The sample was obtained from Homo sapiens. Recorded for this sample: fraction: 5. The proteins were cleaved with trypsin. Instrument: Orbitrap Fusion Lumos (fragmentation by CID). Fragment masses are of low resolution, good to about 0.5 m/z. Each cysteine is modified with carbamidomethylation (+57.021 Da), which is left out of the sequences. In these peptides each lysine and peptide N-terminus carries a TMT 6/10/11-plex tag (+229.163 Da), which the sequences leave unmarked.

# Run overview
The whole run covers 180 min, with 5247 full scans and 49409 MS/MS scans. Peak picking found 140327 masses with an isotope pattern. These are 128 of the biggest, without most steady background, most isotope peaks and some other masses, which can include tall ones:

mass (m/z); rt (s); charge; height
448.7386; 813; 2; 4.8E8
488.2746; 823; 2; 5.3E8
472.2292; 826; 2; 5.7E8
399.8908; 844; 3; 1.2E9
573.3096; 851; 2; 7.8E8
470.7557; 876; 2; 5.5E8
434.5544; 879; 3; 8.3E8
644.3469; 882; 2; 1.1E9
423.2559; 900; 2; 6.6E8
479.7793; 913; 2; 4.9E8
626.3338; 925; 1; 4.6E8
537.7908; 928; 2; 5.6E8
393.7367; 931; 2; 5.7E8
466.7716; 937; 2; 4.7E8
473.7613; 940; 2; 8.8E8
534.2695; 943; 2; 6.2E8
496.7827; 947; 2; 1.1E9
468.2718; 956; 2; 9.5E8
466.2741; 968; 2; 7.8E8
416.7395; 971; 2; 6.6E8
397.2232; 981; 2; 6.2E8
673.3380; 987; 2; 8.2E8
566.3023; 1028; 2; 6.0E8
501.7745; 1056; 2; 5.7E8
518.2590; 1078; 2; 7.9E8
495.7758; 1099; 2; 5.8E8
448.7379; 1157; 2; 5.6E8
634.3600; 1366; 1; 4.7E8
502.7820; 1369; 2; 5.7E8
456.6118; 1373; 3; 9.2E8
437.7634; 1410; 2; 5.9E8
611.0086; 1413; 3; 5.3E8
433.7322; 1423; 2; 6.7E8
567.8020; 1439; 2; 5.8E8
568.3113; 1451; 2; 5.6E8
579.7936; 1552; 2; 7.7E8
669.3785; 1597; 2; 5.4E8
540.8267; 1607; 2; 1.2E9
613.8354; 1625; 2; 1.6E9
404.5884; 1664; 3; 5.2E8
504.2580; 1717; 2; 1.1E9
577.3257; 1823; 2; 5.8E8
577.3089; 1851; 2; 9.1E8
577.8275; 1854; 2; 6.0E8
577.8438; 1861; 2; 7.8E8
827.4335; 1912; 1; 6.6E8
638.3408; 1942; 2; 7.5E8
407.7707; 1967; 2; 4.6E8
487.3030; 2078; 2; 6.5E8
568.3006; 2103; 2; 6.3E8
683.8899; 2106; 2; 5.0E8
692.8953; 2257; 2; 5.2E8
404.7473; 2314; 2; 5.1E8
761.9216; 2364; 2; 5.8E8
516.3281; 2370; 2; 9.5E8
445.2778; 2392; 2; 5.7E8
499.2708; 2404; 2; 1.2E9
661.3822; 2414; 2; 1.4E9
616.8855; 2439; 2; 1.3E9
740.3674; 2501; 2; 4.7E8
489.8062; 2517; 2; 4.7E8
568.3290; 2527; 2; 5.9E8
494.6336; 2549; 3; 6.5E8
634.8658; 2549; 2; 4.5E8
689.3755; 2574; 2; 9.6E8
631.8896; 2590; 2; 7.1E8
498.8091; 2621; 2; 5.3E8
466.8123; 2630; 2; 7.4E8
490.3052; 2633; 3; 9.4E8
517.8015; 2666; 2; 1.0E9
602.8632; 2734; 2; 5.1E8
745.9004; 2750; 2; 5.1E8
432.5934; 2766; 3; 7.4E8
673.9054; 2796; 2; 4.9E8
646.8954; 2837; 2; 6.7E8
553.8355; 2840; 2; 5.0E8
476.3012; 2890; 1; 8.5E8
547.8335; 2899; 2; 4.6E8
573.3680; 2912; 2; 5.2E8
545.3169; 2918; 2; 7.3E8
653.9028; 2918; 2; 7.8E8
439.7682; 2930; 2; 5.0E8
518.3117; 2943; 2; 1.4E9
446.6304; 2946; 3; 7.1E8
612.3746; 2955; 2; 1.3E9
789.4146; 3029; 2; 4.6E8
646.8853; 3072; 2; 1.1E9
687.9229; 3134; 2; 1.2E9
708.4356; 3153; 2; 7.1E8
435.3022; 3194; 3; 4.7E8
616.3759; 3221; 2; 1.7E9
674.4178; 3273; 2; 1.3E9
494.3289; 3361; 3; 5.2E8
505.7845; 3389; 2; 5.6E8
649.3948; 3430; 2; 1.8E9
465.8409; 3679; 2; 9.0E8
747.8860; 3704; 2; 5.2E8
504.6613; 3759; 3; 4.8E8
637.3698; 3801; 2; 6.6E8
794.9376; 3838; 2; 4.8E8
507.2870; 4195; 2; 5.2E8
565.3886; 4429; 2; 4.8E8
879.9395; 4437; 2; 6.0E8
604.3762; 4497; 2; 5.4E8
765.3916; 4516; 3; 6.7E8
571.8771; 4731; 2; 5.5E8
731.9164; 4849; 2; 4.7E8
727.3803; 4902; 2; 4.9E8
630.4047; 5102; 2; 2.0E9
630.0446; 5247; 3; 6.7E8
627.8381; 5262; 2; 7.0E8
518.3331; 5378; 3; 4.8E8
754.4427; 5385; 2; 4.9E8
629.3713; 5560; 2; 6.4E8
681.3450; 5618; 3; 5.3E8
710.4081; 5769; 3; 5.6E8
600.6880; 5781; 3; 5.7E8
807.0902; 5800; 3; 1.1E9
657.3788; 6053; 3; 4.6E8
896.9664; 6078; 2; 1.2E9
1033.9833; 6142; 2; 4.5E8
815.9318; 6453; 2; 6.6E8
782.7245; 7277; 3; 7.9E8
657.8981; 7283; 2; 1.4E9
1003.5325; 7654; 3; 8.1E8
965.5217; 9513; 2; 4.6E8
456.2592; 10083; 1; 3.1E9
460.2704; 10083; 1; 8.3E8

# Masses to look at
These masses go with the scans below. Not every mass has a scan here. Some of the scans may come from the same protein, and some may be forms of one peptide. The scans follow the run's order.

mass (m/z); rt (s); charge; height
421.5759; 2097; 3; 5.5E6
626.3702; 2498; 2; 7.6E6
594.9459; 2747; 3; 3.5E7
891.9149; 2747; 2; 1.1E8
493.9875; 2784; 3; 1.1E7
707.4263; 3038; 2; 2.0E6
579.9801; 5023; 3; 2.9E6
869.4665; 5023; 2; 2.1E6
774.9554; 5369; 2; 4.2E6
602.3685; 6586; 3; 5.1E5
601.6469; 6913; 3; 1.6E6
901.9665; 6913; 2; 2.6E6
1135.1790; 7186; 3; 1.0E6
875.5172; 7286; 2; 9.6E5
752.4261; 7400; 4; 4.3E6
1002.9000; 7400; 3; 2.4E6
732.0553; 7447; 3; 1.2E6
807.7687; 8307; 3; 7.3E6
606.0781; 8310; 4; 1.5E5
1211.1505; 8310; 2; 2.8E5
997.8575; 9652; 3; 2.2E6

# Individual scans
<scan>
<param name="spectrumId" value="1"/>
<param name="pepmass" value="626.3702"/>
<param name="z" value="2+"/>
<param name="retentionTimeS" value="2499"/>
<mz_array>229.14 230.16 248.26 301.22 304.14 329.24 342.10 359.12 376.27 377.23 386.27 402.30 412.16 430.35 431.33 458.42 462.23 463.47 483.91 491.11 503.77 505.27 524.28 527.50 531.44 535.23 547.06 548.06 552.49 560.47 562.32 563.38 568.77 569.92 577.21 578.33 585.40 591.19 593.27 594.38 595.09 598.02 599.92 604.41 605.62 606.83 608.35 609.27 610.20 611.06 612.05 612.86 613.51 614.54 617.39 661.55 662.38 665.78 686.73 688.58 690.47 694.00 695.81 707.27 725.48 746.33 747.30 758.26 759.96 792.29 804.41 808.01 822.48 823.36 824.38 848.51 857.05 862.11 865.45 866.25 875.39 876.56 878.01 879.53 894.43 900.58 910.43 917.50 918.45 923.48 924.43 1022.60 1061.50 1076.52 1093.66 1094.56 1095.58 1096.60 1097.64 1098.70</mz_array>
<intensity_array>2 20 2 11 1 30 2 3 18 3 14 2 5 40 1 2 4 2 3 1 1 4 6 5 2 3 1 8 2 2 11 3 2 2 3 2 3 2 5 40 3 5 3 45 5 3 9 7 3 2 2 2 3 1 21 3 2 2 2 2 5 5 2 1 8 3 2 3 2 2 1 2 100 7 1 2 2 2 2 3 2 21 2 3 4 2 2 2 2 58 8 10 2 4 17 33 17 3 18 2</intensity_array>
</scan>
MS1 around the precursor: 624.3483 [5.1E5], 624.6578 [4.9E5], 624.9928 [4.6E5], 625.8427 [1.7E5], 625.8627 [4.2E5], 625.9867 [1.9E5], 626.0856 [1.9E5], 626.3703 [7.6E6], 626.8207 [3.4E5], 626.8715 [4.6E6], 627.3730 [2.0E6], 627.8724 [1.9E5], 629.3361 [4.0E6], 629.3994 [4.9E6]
Possible sequences:
- VTPYGEK: confident, 99%
From: Kinesin-like protein KIF1B (KIF1B, O60333)
Assigned peaks: a1 = 301.22, b1 = 329.24, y1 = 376.27, y1 isotope = 377.23, b2 = 430.35, b2 isotope = 431.33, y6++ = 462.23, y2 = 505.27, b3 = 527.50, y3 = 562.32, y3 isotope = 563.38, prec-H2O++ = 617.39, b4 = 690.47, y4 = 725.48, y5 = 822.48, y5 isotope = 823.36, b6 = 876.56, y6 = 923.48, y6 isotope = 924.43

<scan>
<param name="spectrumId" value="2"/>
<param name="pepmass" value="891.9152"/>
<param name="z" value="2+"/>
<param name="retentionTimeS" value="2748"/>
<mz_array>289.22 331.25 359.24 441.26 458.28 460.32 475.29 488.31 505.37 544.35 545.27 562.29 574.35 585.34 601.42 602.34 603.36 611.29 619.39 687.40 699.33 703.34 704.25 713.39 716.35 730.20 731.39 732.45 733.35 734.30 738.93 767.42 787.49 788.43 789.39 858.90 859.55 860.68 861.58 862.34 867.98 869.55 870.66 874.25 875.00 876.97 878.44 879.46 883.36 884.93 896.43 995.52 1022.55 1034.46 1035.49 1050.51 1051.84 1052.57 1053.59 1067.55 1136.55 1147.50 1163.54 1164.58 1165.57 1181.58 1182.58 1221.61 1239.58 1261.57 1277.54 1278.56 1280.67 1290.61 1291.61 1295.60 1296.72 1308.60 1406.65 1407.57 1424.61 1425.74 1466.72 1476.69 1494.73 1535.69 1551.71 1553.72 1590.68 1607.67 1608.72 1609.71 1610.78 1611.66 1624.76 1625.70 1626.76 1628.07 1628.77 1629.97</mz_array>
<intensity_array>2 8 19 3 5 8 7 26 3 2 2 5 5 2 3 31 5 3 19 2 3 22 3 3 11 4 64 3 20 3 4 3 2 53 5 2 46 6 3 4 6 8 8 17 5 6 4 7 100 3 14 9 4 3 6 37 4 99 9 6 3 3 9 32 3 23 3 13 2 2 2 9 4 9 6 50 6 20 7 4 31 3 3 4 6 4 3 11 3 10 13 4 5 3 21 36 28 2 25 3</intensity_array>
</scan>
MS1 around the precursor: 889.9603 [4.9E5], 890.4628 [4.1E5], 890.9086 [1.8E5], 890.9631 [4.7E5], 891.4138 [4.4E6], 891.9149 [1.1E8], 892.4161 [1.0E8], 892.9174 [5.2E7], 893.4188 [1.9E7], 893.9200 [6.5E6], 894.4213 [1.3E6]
Possible sequences:
- EENEGVYNGSWGGR: confident, 99%
From: Alpha-aminoadipic semialdehyde dehydrogenase (ALDH7A1, P49419)
Assigned peaks: y3 = 289.22, a1 = 331.25, b1 = 359.24, y4-NH3 = 458.28, a2 = 460.32, y4 = 475.29, b2 = 488.31, y5-H2O = 544.35, y5 = 562.29, a3 = 574.35, b3-NH3 = 585.34, y6-H2O = 601.42, b3 = 602.34, b3 isotope = 603.36, y6 = 619.39, a4 = 703.34, b4-H2O = 713.39, y7-NH3 = 716.35, b4 = 731.39, b4 isotope = 732.45, y7 = 733.35, y7 isotope = 734.30, b5 = 788.43, b5 isotope = 789.39, a6 = 859.55, b6-H2O = 869.55, y8-H2O = 878.44, y8-NH3 = 879.46, prec-H2O++ = 883.36, y8 = 896.43, y9 = 995.52, a7 = 1022.55, y10-H2O = 1034.46, y10-NH3 = 1035.49, b7 = 1050.51, y10 = 1052.57, y10 isotope = 1053.59, a8 = 1136.55, b8-NH3 = 1147.50, y11-H2O = 1163.54, b8 = 1164.58, b8 isotope = 1165.57, y11 = 1181.58, y11 isotope = 1182.58, b9 = 1221.61, y12-H2O = 1277.54, y12-NH3 = 1278.56, a10 = 1280.67, b10-H2O = 1290.61, y12 = 1295.60, y12 isotope = 1296.72, b10 = 1308.60, y13-H2O = 1406.65, y13 = 1424.61, y13 isotope = 1425.74, a11 = 1466.72, b11-H2O = 1476.69, b11 = 1494.73, b12 = 1551.71, b13-H2O = 1590.68, b13 = 1608.72, b13 isotope = 1609.71

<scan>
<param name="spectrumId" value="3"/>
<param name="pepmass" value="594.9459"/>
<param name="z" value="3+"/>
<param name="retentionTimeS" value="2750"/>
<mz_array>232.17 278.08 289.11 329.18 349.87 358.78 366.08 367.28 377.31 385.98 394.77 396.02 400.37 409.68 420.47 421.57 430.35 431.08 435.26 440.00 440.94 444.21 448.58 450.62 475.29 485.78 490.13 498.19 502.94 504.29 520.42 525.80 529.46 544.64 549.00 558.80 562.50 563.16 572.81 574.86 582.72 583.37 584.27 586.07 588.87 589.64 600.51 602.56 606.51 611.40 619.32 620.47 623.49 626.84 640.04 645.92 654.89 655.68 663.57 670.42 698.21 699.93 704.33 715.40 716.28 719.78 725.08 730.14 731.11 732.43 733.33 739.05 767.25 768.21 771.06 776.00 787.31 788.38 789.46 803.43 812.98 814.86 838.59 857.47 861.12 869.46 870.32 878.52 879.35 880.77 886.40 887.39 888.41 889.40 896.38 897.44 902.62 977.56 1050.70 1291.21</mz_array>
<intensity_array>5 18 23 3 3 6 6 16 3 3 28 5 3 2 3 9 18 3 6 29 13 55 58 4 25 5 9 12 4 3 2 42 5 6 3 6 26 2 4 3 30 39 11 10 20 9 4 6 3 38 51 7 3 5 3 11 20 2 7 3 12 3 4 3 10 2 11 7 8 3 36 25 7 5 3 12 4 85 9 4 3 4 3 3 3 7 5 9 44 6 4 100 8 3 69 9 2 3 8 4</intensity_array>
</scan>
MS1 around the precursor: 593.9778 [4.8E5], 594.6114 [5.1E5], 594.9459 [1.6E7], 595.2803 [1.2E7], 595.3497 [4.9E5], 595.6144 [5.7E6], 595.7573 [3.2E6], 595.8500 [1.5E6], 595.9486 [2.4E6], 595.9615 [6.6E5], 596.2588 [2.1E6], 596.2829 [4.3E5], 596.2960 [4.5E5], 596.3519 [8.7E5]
Same neutral mass as scan 2, at another charge and at about the same time. Recurring here: scan 2's b5, y3, y4, y6, y7 and y8.
Possible sequences:
- EENEGVYNGSWGGR: confident, 99%
From: Alpha-aminoadipic semialdehyde dehydrogenase (ALDH7A1, P49419)
Assigned peaks: y2 = 232.17, y3 = 289.11, y7++ = 367.28, b5++ = 394.77, b6++ = 444.21, y8++ = 448.58, y4 = 475.29, y9++ = 498.19, b7++ = 525.80, b9++ = 611.40, y6 = 619.32, y6 isotope = 620.47, b10-H2O++ = 645.92, b10++ = 654.89, y7-NH3 = 716.28, y7 = 733.33, b11-H2O++ = 739.05, b5 = 788.38, b5 isotope = 789.46, b6-H2O = 869.46, b6-H2O isotope = 870.32, y8-NH3 = 879.35, b6 = 887.39, b6 isotope = 888.41, y8 = 896.38, y8 isotope = 897.44

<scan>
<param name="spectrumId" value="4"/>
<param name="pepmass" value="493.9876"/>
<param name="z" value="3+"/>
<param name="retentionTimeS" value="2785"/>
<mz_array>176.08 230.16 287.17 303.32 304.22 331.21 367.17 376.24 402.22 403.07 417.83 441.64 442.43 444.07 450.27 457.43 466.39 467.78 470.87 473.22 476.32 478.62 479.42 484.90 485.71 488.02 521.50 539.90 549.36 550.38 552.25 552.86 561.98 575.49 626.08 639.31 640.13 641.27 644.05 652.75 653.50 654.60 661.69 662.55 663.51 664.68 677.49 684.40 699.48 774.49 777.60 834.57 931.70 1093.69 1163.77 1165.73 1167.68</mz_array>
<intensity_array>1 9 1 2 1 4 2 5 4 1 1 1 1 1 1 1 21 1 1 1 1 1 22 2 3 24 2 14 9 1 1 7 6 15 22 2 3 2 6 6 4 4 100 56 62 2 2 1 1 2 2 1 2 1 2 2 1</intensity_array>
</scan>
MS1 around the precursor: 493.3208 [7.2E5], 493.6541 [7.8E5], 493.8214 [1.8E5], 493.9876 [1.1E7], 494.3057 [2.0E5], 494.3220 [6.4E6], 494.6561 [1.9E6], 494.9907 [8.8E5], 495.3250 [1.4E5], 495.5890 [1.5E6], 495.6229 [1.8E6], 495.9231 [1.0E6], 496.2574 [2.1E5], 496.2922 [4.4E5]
Possible sequences:
- TAFPTKK: confident, 99%
From: Deoxyribonuclease TATDN1 (TATDN1, Q6P1N9)
Assigned peaks: b1 = 331.21, y2++ = 367.17, y1 = 376.24, b2 = 402.22, b2 isotope = 403.07, y4++ = 466.39, prec-H2O+++ = 488.02, y5++ = 539.90, b3 = 549.36, b3 isotope = 550.38, b6++ = 552.86, y6++ = 575.49, y4 = 931.70

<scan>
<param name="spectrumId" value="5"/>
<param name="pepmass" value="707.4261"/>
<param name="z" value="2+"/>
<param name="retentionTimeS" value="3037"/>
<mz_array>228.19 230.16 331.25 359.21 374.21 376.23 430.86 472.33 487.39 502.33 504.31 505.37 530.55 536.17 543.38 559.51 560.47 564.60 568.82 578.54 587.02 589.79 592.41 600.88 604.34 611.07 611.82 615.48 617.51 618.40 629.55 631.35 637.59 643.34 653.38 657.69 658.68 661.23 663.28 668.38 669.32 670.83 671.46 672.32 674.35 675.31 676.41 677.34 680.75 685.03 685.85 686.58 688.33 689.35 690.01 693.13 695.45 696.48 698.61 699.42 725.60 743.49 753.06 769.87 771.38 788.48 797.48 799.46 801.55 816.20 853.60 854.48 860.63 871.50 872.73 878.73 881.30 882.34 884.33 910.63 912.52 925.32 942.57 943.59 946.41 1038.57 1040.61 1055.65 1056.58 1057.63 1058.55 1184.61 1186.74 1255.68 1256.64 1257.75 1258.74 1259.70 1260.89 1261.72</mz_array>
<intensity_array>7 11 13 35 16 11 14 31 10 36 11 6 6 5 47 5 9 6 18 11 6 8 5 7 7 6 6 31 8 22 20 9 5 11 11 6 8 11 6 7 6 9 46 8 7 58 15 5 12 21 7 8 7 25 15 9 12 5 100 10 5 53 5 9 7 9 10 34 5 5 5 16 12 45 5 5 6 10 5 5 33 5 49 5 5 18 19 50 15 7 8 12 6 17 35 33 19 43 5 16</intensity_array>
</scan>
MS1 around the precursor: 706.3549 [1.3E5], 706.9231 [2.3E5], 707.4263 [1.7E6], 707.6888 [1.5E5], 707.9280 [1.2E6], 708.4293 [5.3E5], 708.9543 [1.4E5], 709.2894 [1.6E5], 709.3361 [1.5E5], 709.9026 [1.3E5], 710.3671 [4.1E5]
Possible sequences:
- ELASLHGTK: probable, 90%
From: Carboxypeptidase B (CPB1, P15086)
Assigned peaks: a1 = 331.25, b1 = 359.21, y1 = 376.23, b2 = 472.33, b3 = 543.38, y4-H2O = 653.38, y4 = 671.46, y4 isotope = 672.32, prec-H2O++ = 698.61, b5-H2O = 725.60, b5 = 743.49, y6-H2O = 853.60, y6-NH3 = 854.48, y6 = 871.50, y7 = 942.57, y7 isotope = 943.59, b8 = 1038.57, y8 = 1055.65, y8 isotope = 1056.58

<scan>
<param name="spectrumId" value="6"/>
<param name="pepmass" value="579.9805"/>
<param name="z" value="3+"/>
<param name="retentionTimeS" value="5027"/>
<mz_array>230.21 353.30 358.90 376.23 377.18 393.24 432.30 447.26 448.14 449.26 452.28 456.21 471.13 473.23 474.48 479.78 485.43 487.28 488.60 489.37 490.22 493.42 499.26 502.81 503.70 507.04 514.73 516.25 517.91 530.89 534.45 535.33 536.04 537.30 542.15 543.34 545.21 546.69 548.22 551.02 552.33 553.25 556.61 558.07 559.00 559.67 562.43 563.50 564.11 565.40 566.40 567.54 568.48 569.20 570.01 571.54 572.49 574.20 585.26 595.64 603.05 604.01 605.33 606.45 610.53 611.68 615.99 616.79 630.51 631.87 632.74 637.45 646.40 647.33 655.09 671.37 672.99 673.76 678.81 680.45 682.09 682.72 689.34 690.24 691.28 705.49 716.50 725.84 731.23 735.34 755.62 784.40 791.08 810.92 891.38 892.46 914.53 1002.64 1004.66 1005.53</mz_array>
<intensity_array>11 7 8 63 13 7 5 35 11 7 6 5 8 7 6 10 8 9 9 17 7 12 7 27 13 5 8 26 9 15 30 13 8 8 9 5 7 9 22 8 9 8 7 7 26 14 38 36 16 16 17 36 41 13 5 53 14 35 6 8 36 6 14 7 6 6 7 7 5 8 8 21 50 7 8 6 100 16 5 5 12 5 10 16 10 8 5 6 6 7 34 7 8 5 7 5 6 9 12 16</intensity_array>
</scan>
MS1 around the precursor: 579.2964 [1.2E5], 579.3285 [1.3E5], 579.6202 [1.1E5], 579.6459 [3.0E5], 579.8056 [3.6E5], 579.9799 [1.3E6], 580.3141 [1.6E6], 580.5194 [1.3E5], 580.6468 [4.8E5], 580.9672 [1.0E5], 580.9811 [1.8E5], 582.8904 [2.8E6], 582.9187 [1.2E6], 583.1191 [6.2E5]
Possible sequences:
- ELMCQIEASAK: confident, 99%
From: GRIP and coiled-coil domain-containing protein 2 (GCC2, Q8IWJ2)
Assigned peaks: y1 = 376.23, y1 isotope = 377.18, y2 = 447.26, y2 isotope = 448.14, y7++ = 488.60, b6++ = 502.81, y3-H2O = 516.25, y3 = 534.45, y3 isotope = 535.33, b7++ = 567.54, y8++ = 568.48, prec-H2O+++ = 574.20, b3-H2O = 585.26, b8++ = 603.05, y4 = 605.33, y4 isotope = 606.45, b9-H2O++ = 637.45, b9++ = 646.40, b10-H2O++ = 672.99, y10++ = 690.24, b5 = 891.38, b6 = 1004.66

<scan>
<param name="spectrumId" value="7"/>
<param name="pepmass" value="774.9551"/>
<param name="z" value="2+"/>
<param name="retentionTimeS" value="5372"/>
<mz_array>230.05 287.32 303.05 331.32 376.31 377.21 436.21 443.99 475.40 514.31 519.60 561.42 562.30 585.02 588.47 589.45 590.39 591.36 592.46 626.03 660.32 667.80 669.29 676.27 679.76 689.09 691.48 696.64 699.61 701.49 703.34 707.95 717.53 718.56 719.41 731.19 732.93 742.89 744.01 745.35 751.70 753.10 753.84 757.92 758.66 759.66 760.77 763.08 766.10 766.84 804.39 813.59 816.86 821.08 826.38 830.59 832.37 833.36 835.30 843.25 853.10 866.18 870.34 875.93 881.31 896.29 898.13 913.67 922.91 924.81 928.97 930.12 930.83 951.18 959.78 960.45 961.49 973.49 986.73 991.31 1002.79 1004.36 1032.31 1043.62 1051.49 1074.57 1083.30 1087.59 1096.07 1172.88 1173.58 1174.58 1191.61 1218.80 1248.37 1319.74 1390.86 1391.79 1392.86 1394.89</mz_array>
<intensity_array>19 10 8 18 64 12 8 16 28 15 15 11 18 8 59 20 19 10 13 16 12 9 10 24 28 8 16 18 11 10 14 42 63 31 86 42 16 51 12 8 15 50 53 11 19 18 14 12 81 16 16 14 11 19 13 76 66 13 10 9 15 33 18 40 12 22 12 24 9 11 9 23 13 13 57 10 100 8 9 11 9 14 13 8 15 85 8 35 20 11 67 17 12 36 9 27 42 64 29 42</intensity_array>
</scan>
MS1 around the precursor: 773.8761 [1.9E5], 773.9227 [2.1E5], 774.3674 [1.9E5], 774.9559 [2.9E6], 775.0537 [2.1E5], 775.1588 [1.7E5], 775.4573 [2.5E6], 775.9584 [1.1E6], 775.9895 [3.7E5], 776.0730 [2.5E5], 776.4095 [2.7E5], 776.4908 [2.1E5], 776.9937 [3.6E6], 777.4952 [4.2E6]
Possible sequences:
- TMQELELVK: confident, 99%
From: GRIP and coiled-coil domain-containing protein 2 (GCC2, Q8IWJ2)
Assigned peaks: b1 = 331.32, y1 = 376.31, y1 isotope = 377.21, y2 = 475.40, a3 = 562.30, y3 = 588.47, y3 isotope = 589.45, b3 = 590.39, y4 = 717.53, y4 isotope = 718.56, b4 = 719.41, prec-H2O++ = 766.10, y5-NH3 = 813.59, y5 = 830.59, b5 = 832.37, b5 isotope = 833.36, y6 = 959.78, b6 = 961.49, b7 = 1074.57, y7 = 1087.59, b8 = 1173.58, b8 isotope = 1174.58, y8 = 1218.80

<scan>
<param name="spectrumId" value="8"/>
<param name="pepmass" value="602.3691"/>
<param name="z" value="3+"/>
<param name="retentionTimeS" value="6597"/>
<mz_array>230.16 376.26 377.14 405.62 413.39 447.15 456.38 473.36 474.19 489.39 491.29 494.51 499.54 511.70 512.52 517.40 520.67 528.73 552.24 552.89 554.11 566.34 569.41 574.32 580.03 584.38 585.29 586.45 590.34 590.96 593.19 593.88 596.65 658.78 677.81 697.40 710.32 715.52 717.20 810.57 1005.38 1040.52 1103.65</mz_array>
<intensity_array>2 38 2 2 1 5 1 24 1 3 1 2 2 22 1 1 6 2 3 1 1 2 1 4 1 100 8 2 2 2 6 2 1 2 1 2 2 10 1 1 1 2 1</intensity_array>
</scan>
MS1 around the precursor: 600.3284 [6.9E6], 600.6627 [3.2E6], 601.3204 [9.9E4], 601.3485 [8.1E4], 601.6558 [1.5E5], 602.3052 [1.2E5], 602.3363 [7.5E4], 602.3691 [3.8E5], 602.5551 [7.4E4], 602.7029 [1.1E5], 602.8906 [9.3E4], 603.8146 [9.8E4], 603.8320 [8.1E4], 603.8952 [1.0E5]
Possible sequences:
- LLIQAGYDVNIK: probable, 90%
From: Protein phosphatase 1 regulatory subunit 12A (PPP1R12A, O14974)
Assigned peaks: y1 = 376.26, y1 isotope = 377.14, y2 = 489.39, b8++ = 552.24, b10++ = 658.78, b11++ = 715.52

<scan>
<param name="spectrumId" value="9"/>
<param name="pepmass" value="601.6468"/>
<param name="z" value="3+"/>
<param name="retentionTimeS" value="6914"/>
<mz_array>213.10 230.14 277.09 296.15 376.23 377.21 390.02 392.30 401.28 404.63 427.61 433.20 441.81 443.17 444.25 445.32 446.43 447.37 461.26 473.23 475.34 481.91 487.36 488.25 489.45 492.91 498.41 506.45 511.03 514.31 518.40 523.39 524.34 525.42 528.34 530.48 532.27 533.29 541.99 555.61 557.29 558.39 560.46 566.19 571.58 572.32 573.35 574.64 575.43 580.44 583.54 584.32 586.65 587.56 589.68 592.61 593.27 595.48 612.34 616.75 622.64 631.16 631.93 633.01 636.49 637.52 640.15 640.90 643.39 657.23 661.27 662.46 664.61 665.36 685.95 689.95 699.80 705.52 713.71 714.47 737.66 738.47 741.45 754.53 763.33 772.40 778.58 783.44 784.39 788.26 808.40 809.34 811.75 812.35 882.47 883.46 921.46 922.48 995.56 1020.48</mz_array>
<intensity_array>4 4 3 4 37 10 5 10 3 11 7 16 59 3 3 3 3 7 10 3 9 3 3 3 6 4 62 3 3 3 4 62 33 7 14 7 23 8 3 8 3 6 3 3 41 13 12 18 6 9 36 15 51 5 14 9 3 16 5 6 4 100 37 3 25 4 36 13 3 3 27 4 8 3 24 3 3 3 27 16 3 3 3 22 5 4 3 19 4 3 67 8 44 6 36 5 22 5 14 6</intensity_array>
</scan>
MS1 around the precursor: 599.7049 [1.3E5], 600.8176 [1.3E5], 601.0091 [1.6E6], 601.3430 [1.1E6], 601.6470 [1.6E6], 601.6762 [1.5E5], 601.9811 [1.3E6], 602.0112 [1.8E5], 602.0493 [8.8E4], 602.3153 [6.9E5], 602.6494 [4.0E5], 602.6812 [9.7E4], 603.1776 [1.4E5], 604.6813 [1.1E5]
Possible sequences:
- NINPDVLFEVHNY: confident, 99%
From: Ubiquitin-like modifier-activating enzyme 5 (UBA5, Q9GZZ9)
Assigned peaks: y2 = 296.15, b5++ = 392.30, y6++ = 404.63, y3 = 433.20, b6++ = 441.81, y7++ = 461.26, b7++ = 498.41, y4 = 532.27, y4 isotope = 533.29, b8++ = 572.32, b9++ = 636.49, y5 = 661.27, y5 isotope = 662.46, b10++ = 685.95, b11++ = 754.53, b5 = 783.44, b5 isotope = 784.39, y6 = 808.40, y6 isotope = 809.34, b12++ = 811.75, b6 = 882.47, b6 isotope = 883.46, y7 = 921.46, y7 isotope = 922.48, b7 = 995.56, y8 = 1020.48

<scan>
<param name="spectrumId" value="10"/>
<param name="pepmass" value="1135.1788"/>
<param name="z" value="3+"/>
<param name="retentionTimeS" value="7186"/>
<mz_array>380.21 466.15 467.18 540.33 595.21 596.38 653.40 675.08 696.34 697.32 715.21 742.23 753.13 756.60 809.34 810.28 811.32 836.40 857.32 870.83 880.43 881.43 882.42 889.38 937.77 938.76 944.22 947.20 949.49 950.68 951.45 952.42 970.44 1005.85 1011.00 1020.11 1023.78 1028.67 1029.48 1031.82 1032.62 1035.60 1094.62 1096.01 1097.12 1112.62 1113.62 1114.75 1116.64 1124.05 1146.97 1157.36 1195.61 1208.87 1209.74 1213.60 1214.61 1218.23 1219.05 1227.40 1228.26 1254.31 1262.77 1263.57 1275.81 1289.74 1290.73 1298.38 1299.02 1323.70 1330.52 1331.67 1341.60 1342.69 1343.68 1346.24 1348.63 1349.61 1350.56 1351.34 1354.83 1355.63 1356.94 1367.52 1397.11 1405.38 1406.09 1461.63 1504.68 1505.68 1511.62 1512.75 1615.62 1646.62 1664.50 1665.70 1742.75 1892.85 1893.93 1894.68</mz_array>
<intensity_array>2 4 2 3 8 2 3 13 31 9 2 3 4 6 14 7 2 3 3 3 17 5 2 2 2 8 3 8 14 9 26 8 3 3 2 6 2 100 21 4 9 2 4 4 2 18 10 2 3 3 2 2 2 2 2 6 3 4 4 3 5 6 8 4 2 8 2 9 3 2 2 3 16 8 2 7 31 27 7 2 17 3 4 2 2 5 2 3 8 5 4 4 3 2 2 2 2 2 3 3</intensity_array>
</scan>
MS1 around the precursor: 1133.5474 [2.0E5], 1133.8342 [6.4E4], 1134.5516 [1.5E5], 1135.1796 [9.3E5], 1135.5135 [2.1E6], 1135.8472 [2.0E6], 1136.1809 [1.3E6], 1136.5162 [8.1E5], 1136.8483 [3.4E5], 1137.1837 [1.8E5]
Possible sequences:
- SQEFDIYTQYCNNYPNSVAALTECMR: confident, 99%
From: Pleckstrin homology domain-containing family G member 3 (PLEKHG3, A1L390)
Assigned peaks: y3 = 466.15, y4 = 595.21, y4 isotope = 596.38, y12++ = 675.08, y5 = 696.34, y5 isotope = 697.32, y13++ = 756.60, y6 = 809.34, y6 isotope = 810.28, b5 = 836.40, y7 = 880.43, y7 isotope = 881.43, b13++ = 947.20, b6 = 949.49, y8 = 951.45, y8 isotope = 952.42, b14++ = 1028.67, b7-H2O = 1094.62, y18++ = 1096.01, b7 = 1112.62, b7 isotope = 1113.62, b8 = 1213.60, b8 isotope = 1214.61, y20++ = 1228.26, b19++ = 1262.77, b20++ = 1298.38, y12-NH3 = 1331.67, b9 = 1341.60, b9 isotope = 1342.69, y12 = 1348.63, y12 isotope = 1349.61, b21++ = 1354.83, b22++ = 1405.38, b10 = 1504.68, b10 isotope = 1505.68, y13 = 1511.62, b13 = 1892.85

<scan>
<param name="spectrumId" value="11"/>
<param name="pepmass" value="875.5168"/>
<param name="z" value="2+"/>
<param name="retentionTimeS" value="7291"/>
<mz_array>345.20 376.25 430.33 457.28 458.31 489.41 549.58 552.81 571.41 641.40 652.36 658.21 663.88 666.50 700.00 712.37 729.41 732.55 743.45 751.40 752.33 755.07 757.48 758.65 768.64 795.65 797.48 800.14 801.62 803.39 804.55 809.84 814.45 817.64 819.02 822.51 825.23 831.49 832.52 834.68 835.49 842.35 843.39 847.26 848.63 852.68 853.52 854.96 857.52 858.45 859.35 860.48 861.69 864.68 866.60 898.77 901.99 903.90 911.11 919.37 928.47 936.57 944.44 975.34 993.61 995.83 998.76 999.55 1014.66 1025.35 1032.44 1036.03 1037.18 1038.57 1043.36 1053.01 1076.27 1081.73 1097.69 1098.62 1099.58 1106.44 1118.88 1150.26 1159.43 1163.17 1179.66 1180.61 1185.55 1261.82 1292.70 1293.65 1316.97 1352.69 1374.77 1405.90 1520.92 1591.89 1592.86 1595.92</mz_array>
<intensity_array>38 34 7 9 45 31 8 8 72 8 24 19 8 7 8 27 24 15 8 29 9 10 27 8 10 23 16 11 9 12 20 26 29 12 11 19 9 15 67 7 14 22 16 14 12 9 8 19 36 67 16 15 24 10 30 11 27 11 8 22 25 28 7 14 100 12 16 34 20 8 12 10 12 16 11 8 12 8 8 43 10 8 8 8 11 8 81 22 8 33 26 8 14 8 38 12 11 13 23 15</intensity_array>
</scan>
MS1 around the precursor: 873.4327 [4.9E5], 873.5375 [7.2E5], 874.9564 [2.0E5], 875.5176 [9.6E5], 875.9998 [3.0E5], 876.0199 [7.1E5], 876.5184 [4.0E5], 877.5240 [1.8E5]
Possible sequences:
- DLLWGNAVYLK: confident, 99%
From: Kinesin-like protein KIF1B (KIF1B, O60333)
Assigned peaks: b1 = 345.20, y1 = 376.25, a2 = 430.33, b2 = 458.31, y2 = 489.41, b3 = 571.41, y3 = 652.36, a4 = 729.41, y4 = 751.40, y4 isotope = 752.33, b4 = 757.48, b4 isotope = 758.65, b5 = 814.45, y5 = 822.51, prec-H2O++ = 866.60, b6 = 928.47, y6 = 936.57, y7 = 993.61, b7 = 999.55, b8-NH3 = 1081.73, b8 = 1098.62, b8 isotope = 1099.58, y8 = 1179.66, y8 isotope = 1180.61, b9 = 1261.82, y9 = 1292.70, y9 isotope = 1293.65, b10 = 1374.77, y10 = 1405.90

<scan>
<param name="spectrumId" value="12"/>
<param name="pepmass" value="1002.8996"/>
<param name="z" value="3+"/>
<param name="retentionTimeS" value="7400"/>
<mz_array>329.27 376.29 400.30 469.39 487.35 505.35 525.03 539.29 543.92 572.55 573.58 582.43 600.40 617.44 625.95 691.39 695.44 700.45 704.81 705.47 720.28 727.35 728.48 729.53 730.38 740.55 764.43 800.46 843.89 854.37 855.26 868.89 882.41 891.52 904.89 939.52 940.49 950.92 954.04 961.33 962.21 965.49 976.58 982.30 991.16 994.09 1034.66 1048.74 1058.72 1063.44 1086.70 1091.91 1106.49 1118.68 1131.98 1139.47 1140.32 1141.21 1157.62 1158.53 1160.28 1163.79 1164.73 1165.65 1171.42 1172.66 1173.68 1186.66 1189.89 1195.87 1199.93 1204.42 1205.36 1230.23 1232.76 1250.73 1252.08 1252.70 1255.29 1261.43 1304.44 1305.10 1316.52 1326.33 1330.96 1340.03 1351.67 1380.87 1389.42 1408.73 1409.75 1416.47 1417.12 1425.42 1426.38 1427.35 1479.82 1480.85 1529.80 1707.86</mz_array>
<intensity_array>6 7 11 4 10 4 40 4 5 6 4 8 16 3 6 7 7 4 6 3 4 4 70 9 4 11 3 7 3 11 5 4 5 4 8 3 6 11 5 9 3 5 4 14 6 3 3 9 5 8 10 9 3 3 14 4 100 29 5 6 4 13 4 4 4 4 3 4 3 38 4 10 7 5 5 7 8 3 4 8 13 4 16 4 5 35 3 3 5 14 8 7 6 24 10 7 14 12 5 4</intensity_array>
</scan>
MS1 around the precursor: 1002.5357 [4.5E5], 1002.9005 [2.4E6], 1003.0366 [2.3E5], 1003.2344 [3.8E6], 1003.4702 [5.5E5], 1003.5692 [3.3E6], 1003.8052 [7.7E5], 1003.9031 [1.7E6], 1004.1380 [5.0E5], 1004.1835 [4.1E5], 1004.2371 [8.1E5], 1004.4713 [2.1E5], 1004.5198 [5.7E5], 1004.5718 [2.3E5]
Possible sequences:
- VASIQPGGFLTNIAGTSDKWEK: confident, 99%
From: 17-beta-hydroxysteroid dehydrogenase type 2 (HSD17B2, P37059)
Assigned peaks: b1 = 329.27, y1 = 376.29, b2 = 400.30, b3-H2O = 469.39, b3 = 487.35, y2 = 505.35, y4++ = 525.03, b4-H2O or y5++ = 582.43, b4 = 600.40, y3 = 691.39, b5 = 728.48, b5 isotope = 729.53, y9++ = 740.55, b13++ = 764.43, y11++ = 854.37, y12++ = 904.89, b8 = 939.52, y13++ = 961.33, y14++ = 1034.66, y4 = 1048.74, b9 = 1086.70, y16++ = 1091.91, y17++ = 1140.32, y5 = 1163.79, y5 isotope = 1164.73, y18++ = 1204.42, y6-H2O = 1232.76, y6 = 1250.73, y20++ = 1304.44, b21++ = 1316.52, y21++ = 1340.03, y8 = 1408.73, y8 isotope = 1409.75, y9 = 1479.82, y9 isotope = 1480.85

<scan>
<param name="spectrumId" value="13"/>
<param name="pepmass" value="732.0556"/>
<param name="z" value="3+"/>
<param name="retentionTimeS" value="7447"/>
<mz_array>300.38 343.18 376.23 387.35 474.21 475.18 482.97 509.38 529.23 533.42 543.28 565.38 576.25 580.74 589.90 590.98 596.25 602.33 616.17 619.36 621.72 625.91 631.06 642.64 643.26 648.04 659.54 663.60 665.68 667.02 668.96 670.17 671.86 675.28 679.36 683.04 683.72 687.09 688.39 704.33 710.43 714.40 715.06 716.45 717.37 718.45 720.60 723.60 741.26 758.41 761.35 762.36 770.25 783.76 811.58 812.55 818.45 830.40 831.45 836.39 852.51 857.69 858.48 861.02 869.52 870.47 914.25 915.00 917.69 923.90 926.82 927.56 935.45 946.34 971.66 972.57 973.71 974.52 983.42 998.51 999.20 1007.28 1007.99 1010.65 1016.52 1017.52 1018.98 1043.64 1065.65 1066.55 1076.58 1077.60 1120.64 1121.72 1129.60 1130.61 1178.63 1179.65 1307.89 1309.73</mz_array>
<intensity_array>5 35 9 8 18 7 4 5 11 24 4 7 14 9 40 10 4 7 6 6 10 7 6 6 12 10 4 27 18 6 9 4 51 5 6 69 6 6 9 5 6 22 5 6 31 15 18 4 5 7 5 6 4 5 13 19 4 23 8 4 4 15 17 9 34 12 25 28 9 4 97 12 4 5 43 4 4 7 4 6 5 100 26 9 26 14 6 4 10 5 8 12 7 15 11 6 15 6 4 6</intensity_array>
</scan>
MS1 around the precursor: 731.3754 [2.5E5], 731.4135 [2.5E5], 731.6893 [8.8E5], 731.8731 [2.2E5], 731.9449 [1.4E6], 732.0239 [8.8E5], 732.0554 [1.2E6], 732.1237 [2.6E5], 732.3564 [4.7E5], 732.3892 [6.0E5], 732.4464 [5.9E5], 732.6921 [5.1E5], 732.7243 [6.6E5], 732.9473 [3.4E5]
Possible sequences:
- IADPDQPVLWLDQMPAR: confident, 99%
From: Tetratricopeptide repeat protein 13 (TTC13, Q8NBP0)
Assigned peaks: y3 = 343.18, y4 = 474.21, y4 isotope = 475.18, b3 = 529.23, b8++ = 533.42, y9++ = 565.38, b9++ = 589.90, y5 = 602.33, y11++ = 663.60, b10++ = 683.04, y6 = 717.37, y6 isotope = 718.45, y7 = 830.40, y7 isotope = 831.45, b13++ = 861.02, b6 = 869.52, b6 isotope = 870.47, b14-H2O++ or y16-H2O++ = 917.69, y16++ or b14++ = 926.82, y8-H2O = 998.51, b16++ = 1010.65, y8 = 1016.52, y8 isotope = 1017.52, b8 = 1065.65, b8 isotope = 1066.55, y9 = 1129.60, y9 isotope = 1130.61, b9 = 1178.63, b9 isotope = 1179.65

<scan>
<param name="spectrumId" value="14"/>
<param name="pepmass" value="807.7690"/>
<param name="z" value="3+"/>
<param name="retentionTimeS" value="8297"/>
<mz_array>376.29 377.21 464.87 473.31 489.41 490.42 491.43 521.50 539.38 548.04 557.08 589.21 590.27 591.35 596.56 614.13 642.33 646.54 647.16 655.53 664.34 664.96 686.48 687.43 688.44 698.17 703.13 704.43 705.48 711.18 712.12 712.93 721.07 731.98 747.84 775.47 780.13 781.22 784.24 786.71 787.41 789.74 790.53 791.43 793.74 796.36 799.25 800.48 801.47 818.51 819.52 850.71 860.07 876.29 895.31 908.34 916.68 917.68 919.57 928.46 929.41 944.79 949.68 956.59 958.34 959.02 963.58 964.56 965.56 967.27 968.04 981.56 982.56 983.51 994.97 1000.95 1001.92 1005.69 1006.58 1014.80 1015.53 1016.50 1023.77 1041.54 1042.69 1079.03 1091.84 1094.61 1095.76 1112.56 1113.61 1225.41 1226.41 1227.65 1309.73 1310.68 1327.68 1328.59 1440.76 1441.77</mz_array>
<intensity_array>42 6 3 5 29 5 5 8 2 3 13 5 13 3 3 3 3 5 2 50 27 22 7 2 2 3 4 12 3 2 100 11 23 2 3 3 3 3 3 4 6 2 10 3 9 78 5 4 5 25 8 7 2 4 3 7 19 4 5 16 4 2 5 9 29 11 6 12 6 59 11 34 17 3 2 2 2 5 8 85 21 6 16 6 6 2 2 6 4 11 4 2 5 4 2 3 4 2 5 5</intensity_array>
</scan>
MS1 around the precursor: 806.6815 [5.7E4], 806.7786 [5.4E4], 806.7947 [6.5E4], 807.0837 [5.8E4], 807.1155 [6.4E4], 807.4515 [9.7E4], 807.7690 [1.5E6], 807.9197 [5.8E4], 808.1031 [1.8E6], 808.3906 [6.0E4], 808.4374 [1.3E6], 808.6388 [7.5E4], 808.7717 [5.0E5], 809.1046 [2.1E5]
Possible sequences:
- DEDPLELANTLYNNTIK: confident, 99%
From: Deoxyribonuclease TATDN1 (TATDN1, Q6P1N9)
Assigned peaks: y1 = 376.29, y1 isotope = 377.21, y2 = 489.41, y2 isotope = 490.42, b7++ = 521.50, b8++ = 557.08, b3 = 589.21, y3 = 590.27, y3 isotope = 591.35, y9++ = 655.53, b10++ = 664.34, y4 = 704.43, y4 isotope = 705.48, b11-H2O++ = 712.12, b11++ = 721.07, y5 = 818.51, y5 isotope = 819.52, b14++ = 916.68, b6 = 928.46, b6 isotope = 929.41, y6-H2O = 963.58, y6-NH3 = 964.56, b15++ = 967.27, y6 = 981.56, y6 isotope = 982.56, b16-H2O++ = 1014.80, b16++ = 1023.77, b7 = 1041.54, b8 = 1112.56, b8 isotope = 1113.61, y9 = 1309.73, b10 = 1327.68, b10 isotope = 1328.59, b11 = 1440.76, b11 isotope = 1441.77

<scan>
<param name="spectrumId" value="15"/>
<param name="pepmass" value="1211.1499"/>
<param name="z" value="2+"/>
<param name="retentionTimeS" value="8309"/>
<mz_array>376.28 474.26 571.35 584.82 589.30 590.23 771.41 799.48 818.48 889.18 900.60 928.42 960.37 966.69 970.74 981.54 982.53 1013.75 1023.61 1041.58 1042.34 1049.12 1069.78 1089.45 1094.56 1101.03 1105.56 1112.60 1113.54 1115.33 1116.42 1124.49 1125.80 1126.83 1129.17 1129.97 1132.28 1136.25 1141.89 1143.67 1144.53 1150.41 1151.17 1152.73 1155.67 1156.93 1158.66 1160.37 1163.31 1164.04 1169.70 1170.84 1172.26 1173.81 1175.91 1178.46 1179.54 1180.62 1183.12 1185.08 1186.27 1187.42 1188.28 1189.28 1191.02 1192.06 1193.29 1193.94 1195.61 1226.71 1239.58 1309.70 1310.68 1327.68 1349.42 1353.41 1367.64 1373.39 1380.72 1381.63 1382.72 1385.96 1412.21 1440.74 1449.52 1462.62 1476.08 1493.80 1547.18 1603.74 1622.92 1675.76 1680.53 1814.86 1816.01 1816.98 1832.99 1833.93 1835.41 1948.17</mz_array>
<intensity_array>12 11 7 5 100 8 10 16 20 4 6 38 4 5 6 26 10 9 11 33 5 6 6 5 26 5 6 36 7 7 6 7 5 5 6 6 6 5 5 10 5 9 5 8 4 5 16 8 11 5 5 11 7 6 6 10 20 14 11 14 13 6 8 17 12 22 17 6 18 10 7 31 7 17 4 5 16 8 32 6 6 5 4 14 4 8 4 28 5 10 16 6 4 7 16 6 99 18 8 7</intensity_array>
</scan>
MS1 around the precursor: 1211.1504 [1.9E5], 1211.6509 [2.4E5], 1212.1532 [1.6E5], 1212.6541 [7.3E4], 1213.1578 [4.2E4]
The same neutral mass as scan 14, at another charge and at about the same time. Recurring here: scan 14's b7, b8, b10, b11, y1, y5, y6 and y9.
Possible sequences:
- DEDPLELANTLYNNTIK: confident, 99%
From: Deoxyribonuclease TATDN1 (TATDN1, Q6P1N9)
Assigned peaks: y1 = 376.28, b2 = 474.26, b3-H2O = 571.35, b3 = 589.30, b3 isotope = 590.23, a5 = 771.41, b5 = 799.48, y5 = 818.48, b6 = 928.42, y6 = 981.54, y6 isotope = 982.53, b7-H2O = 1023.61, b7 = 1041.58, y7 or b8-H2O = 1094.56, b8 = 1112.60, b8 isotope = 1113.54, y8 = 1195.61, b9 = 1226.71, y9 = 1309.70, b10 = 1327.68, y10 = 1380.72, y10 isotope = 1381.63, b11 = 1440.74, y11 = 1493.80, b12 = 1603.74, y12 = 1622.92, b14-NH3 = 1814.86, y14-NH3 = 1816.01, y14-NH3 isotope = 1816.98, y14 = 1832.99, y14 isotope = 1833.93, y15 = 1948.17

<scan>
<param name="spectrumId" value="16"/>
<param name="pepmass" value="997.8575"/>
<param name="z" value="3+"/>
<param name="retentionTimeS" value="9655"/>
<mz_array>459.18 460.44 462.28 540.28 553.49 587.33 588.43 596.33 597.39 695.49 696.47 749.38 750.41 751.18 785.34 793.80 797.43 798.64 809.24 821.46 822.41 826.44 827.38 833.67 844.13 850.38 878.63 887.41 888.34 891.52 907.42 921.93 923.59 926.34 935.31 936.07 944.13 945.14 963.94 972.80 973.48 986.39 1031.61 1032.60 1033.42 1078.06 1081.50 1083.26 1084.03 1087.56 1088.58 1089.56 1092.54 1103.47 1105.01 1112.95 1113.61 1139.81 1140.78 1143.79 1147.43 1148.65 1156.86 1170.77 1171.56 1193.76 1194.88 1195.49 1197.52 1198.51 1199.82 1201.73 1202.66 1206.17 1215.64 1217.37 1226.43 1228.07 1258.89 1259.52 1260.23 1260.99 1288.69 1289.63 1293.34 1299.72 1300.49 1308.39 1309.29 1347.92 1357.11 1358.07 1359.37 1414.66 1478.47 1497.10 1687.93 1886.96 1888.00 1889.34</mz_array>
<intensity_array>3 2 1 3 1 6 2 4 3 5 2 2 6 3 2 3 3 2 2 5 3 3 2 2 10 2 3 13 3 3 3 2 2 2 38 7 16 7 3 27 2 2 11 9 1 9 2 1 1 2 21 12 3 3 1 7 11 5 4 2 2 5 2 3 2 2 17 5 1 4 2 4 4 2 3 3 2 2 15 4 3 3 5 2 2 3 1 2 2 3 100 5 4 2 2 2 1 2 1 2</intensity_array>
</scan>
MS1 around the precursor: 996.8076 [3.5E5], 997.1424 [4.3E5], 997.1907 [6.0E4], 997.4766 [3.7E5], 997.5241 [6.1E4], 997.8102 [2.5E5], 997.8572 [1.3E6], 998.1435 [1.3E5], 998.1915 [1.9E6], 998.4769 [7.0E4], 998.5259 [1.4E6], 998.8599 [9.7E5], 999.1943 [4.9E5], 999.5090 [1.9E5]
Possible sequences: unassigned

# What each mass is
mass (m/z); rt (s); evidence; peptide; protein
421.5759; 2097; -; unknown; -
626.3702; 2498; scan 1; VTPYGEK; KIF1B
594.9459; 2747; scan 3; EENEGVYNGSWGGR; ALDH7A1
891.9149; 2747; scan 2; EENEGVYNGSWGGR; ALDH7A1
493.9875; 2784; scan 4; TAFPTKK; TATDN1
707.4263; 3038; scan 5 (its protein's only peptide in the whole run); ELASLHGTK; CPB1 (rests on one peptide)
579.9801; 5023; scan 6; ELMCQIEASAK; GCC2
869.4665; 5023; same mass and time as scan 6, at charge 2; ELMCQIEASAK; GCC2
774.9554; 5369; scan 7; TMQELELVK; GCC2
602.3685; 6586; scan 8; LLIQAGYDVNIK; PPP1R12A
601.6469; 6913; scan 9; NINPDVLFEVHNY; UBA5
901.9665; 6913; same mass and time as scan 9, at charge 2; NINPDVLFEVHNY; UBA5
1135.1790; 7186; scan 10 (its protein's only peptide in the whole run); SQEFDIYTQYCNNYPNSVAALTECMR; PLEKHG3 (rests on one peptide)
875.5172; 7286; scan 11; DLLWGNAVYLK; KIF1B
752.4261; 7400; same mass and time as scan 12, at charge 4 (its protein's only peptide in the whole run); VASIQPGGFLTNIAGTSDKWEK; HSD17B2 (rests on one peptide)
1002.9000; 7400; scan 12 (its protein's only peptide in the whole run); VASIQPGGFLTNIAGTSDKWEK; HSD17B2 (rests on one peptide)
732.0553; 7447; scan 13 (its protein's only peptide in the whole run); IADPDQPVLWLDQMPAR; TTC13 (rests on one peptide)
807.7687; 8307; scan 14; DEDPLELANTLYNNTIK; TATDN1
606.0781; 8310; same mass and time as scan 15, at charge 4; DEDPLELANTLYNNTIK; TATDN1
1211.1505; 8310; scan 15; DEDPLELANTLYNNTIK; TATDN1
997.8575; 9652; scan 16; unknown; -

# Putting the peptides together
- Scans 1 and 11: 2 peptides of Kinesin-like protein KIF1B (KIF1B, O60333). These scans cover residues 764-774 and 1374-1380 of its 1816 residues.
- Scans 4, 14 and 15: 2 peptides of Deoxyribonuclease TATDN1 (TATDN1, Q6P1N9). These scans cover residues 240-246 and 275-291 of its 297 residues.
- Scans 6 and 7: 2 peptides of GRIP and coiled-coil domain-containing protein 2 (GCC2, Q8IWJ2). These scans cover residues 254-264 and 1141-1149 of its 1684 residues.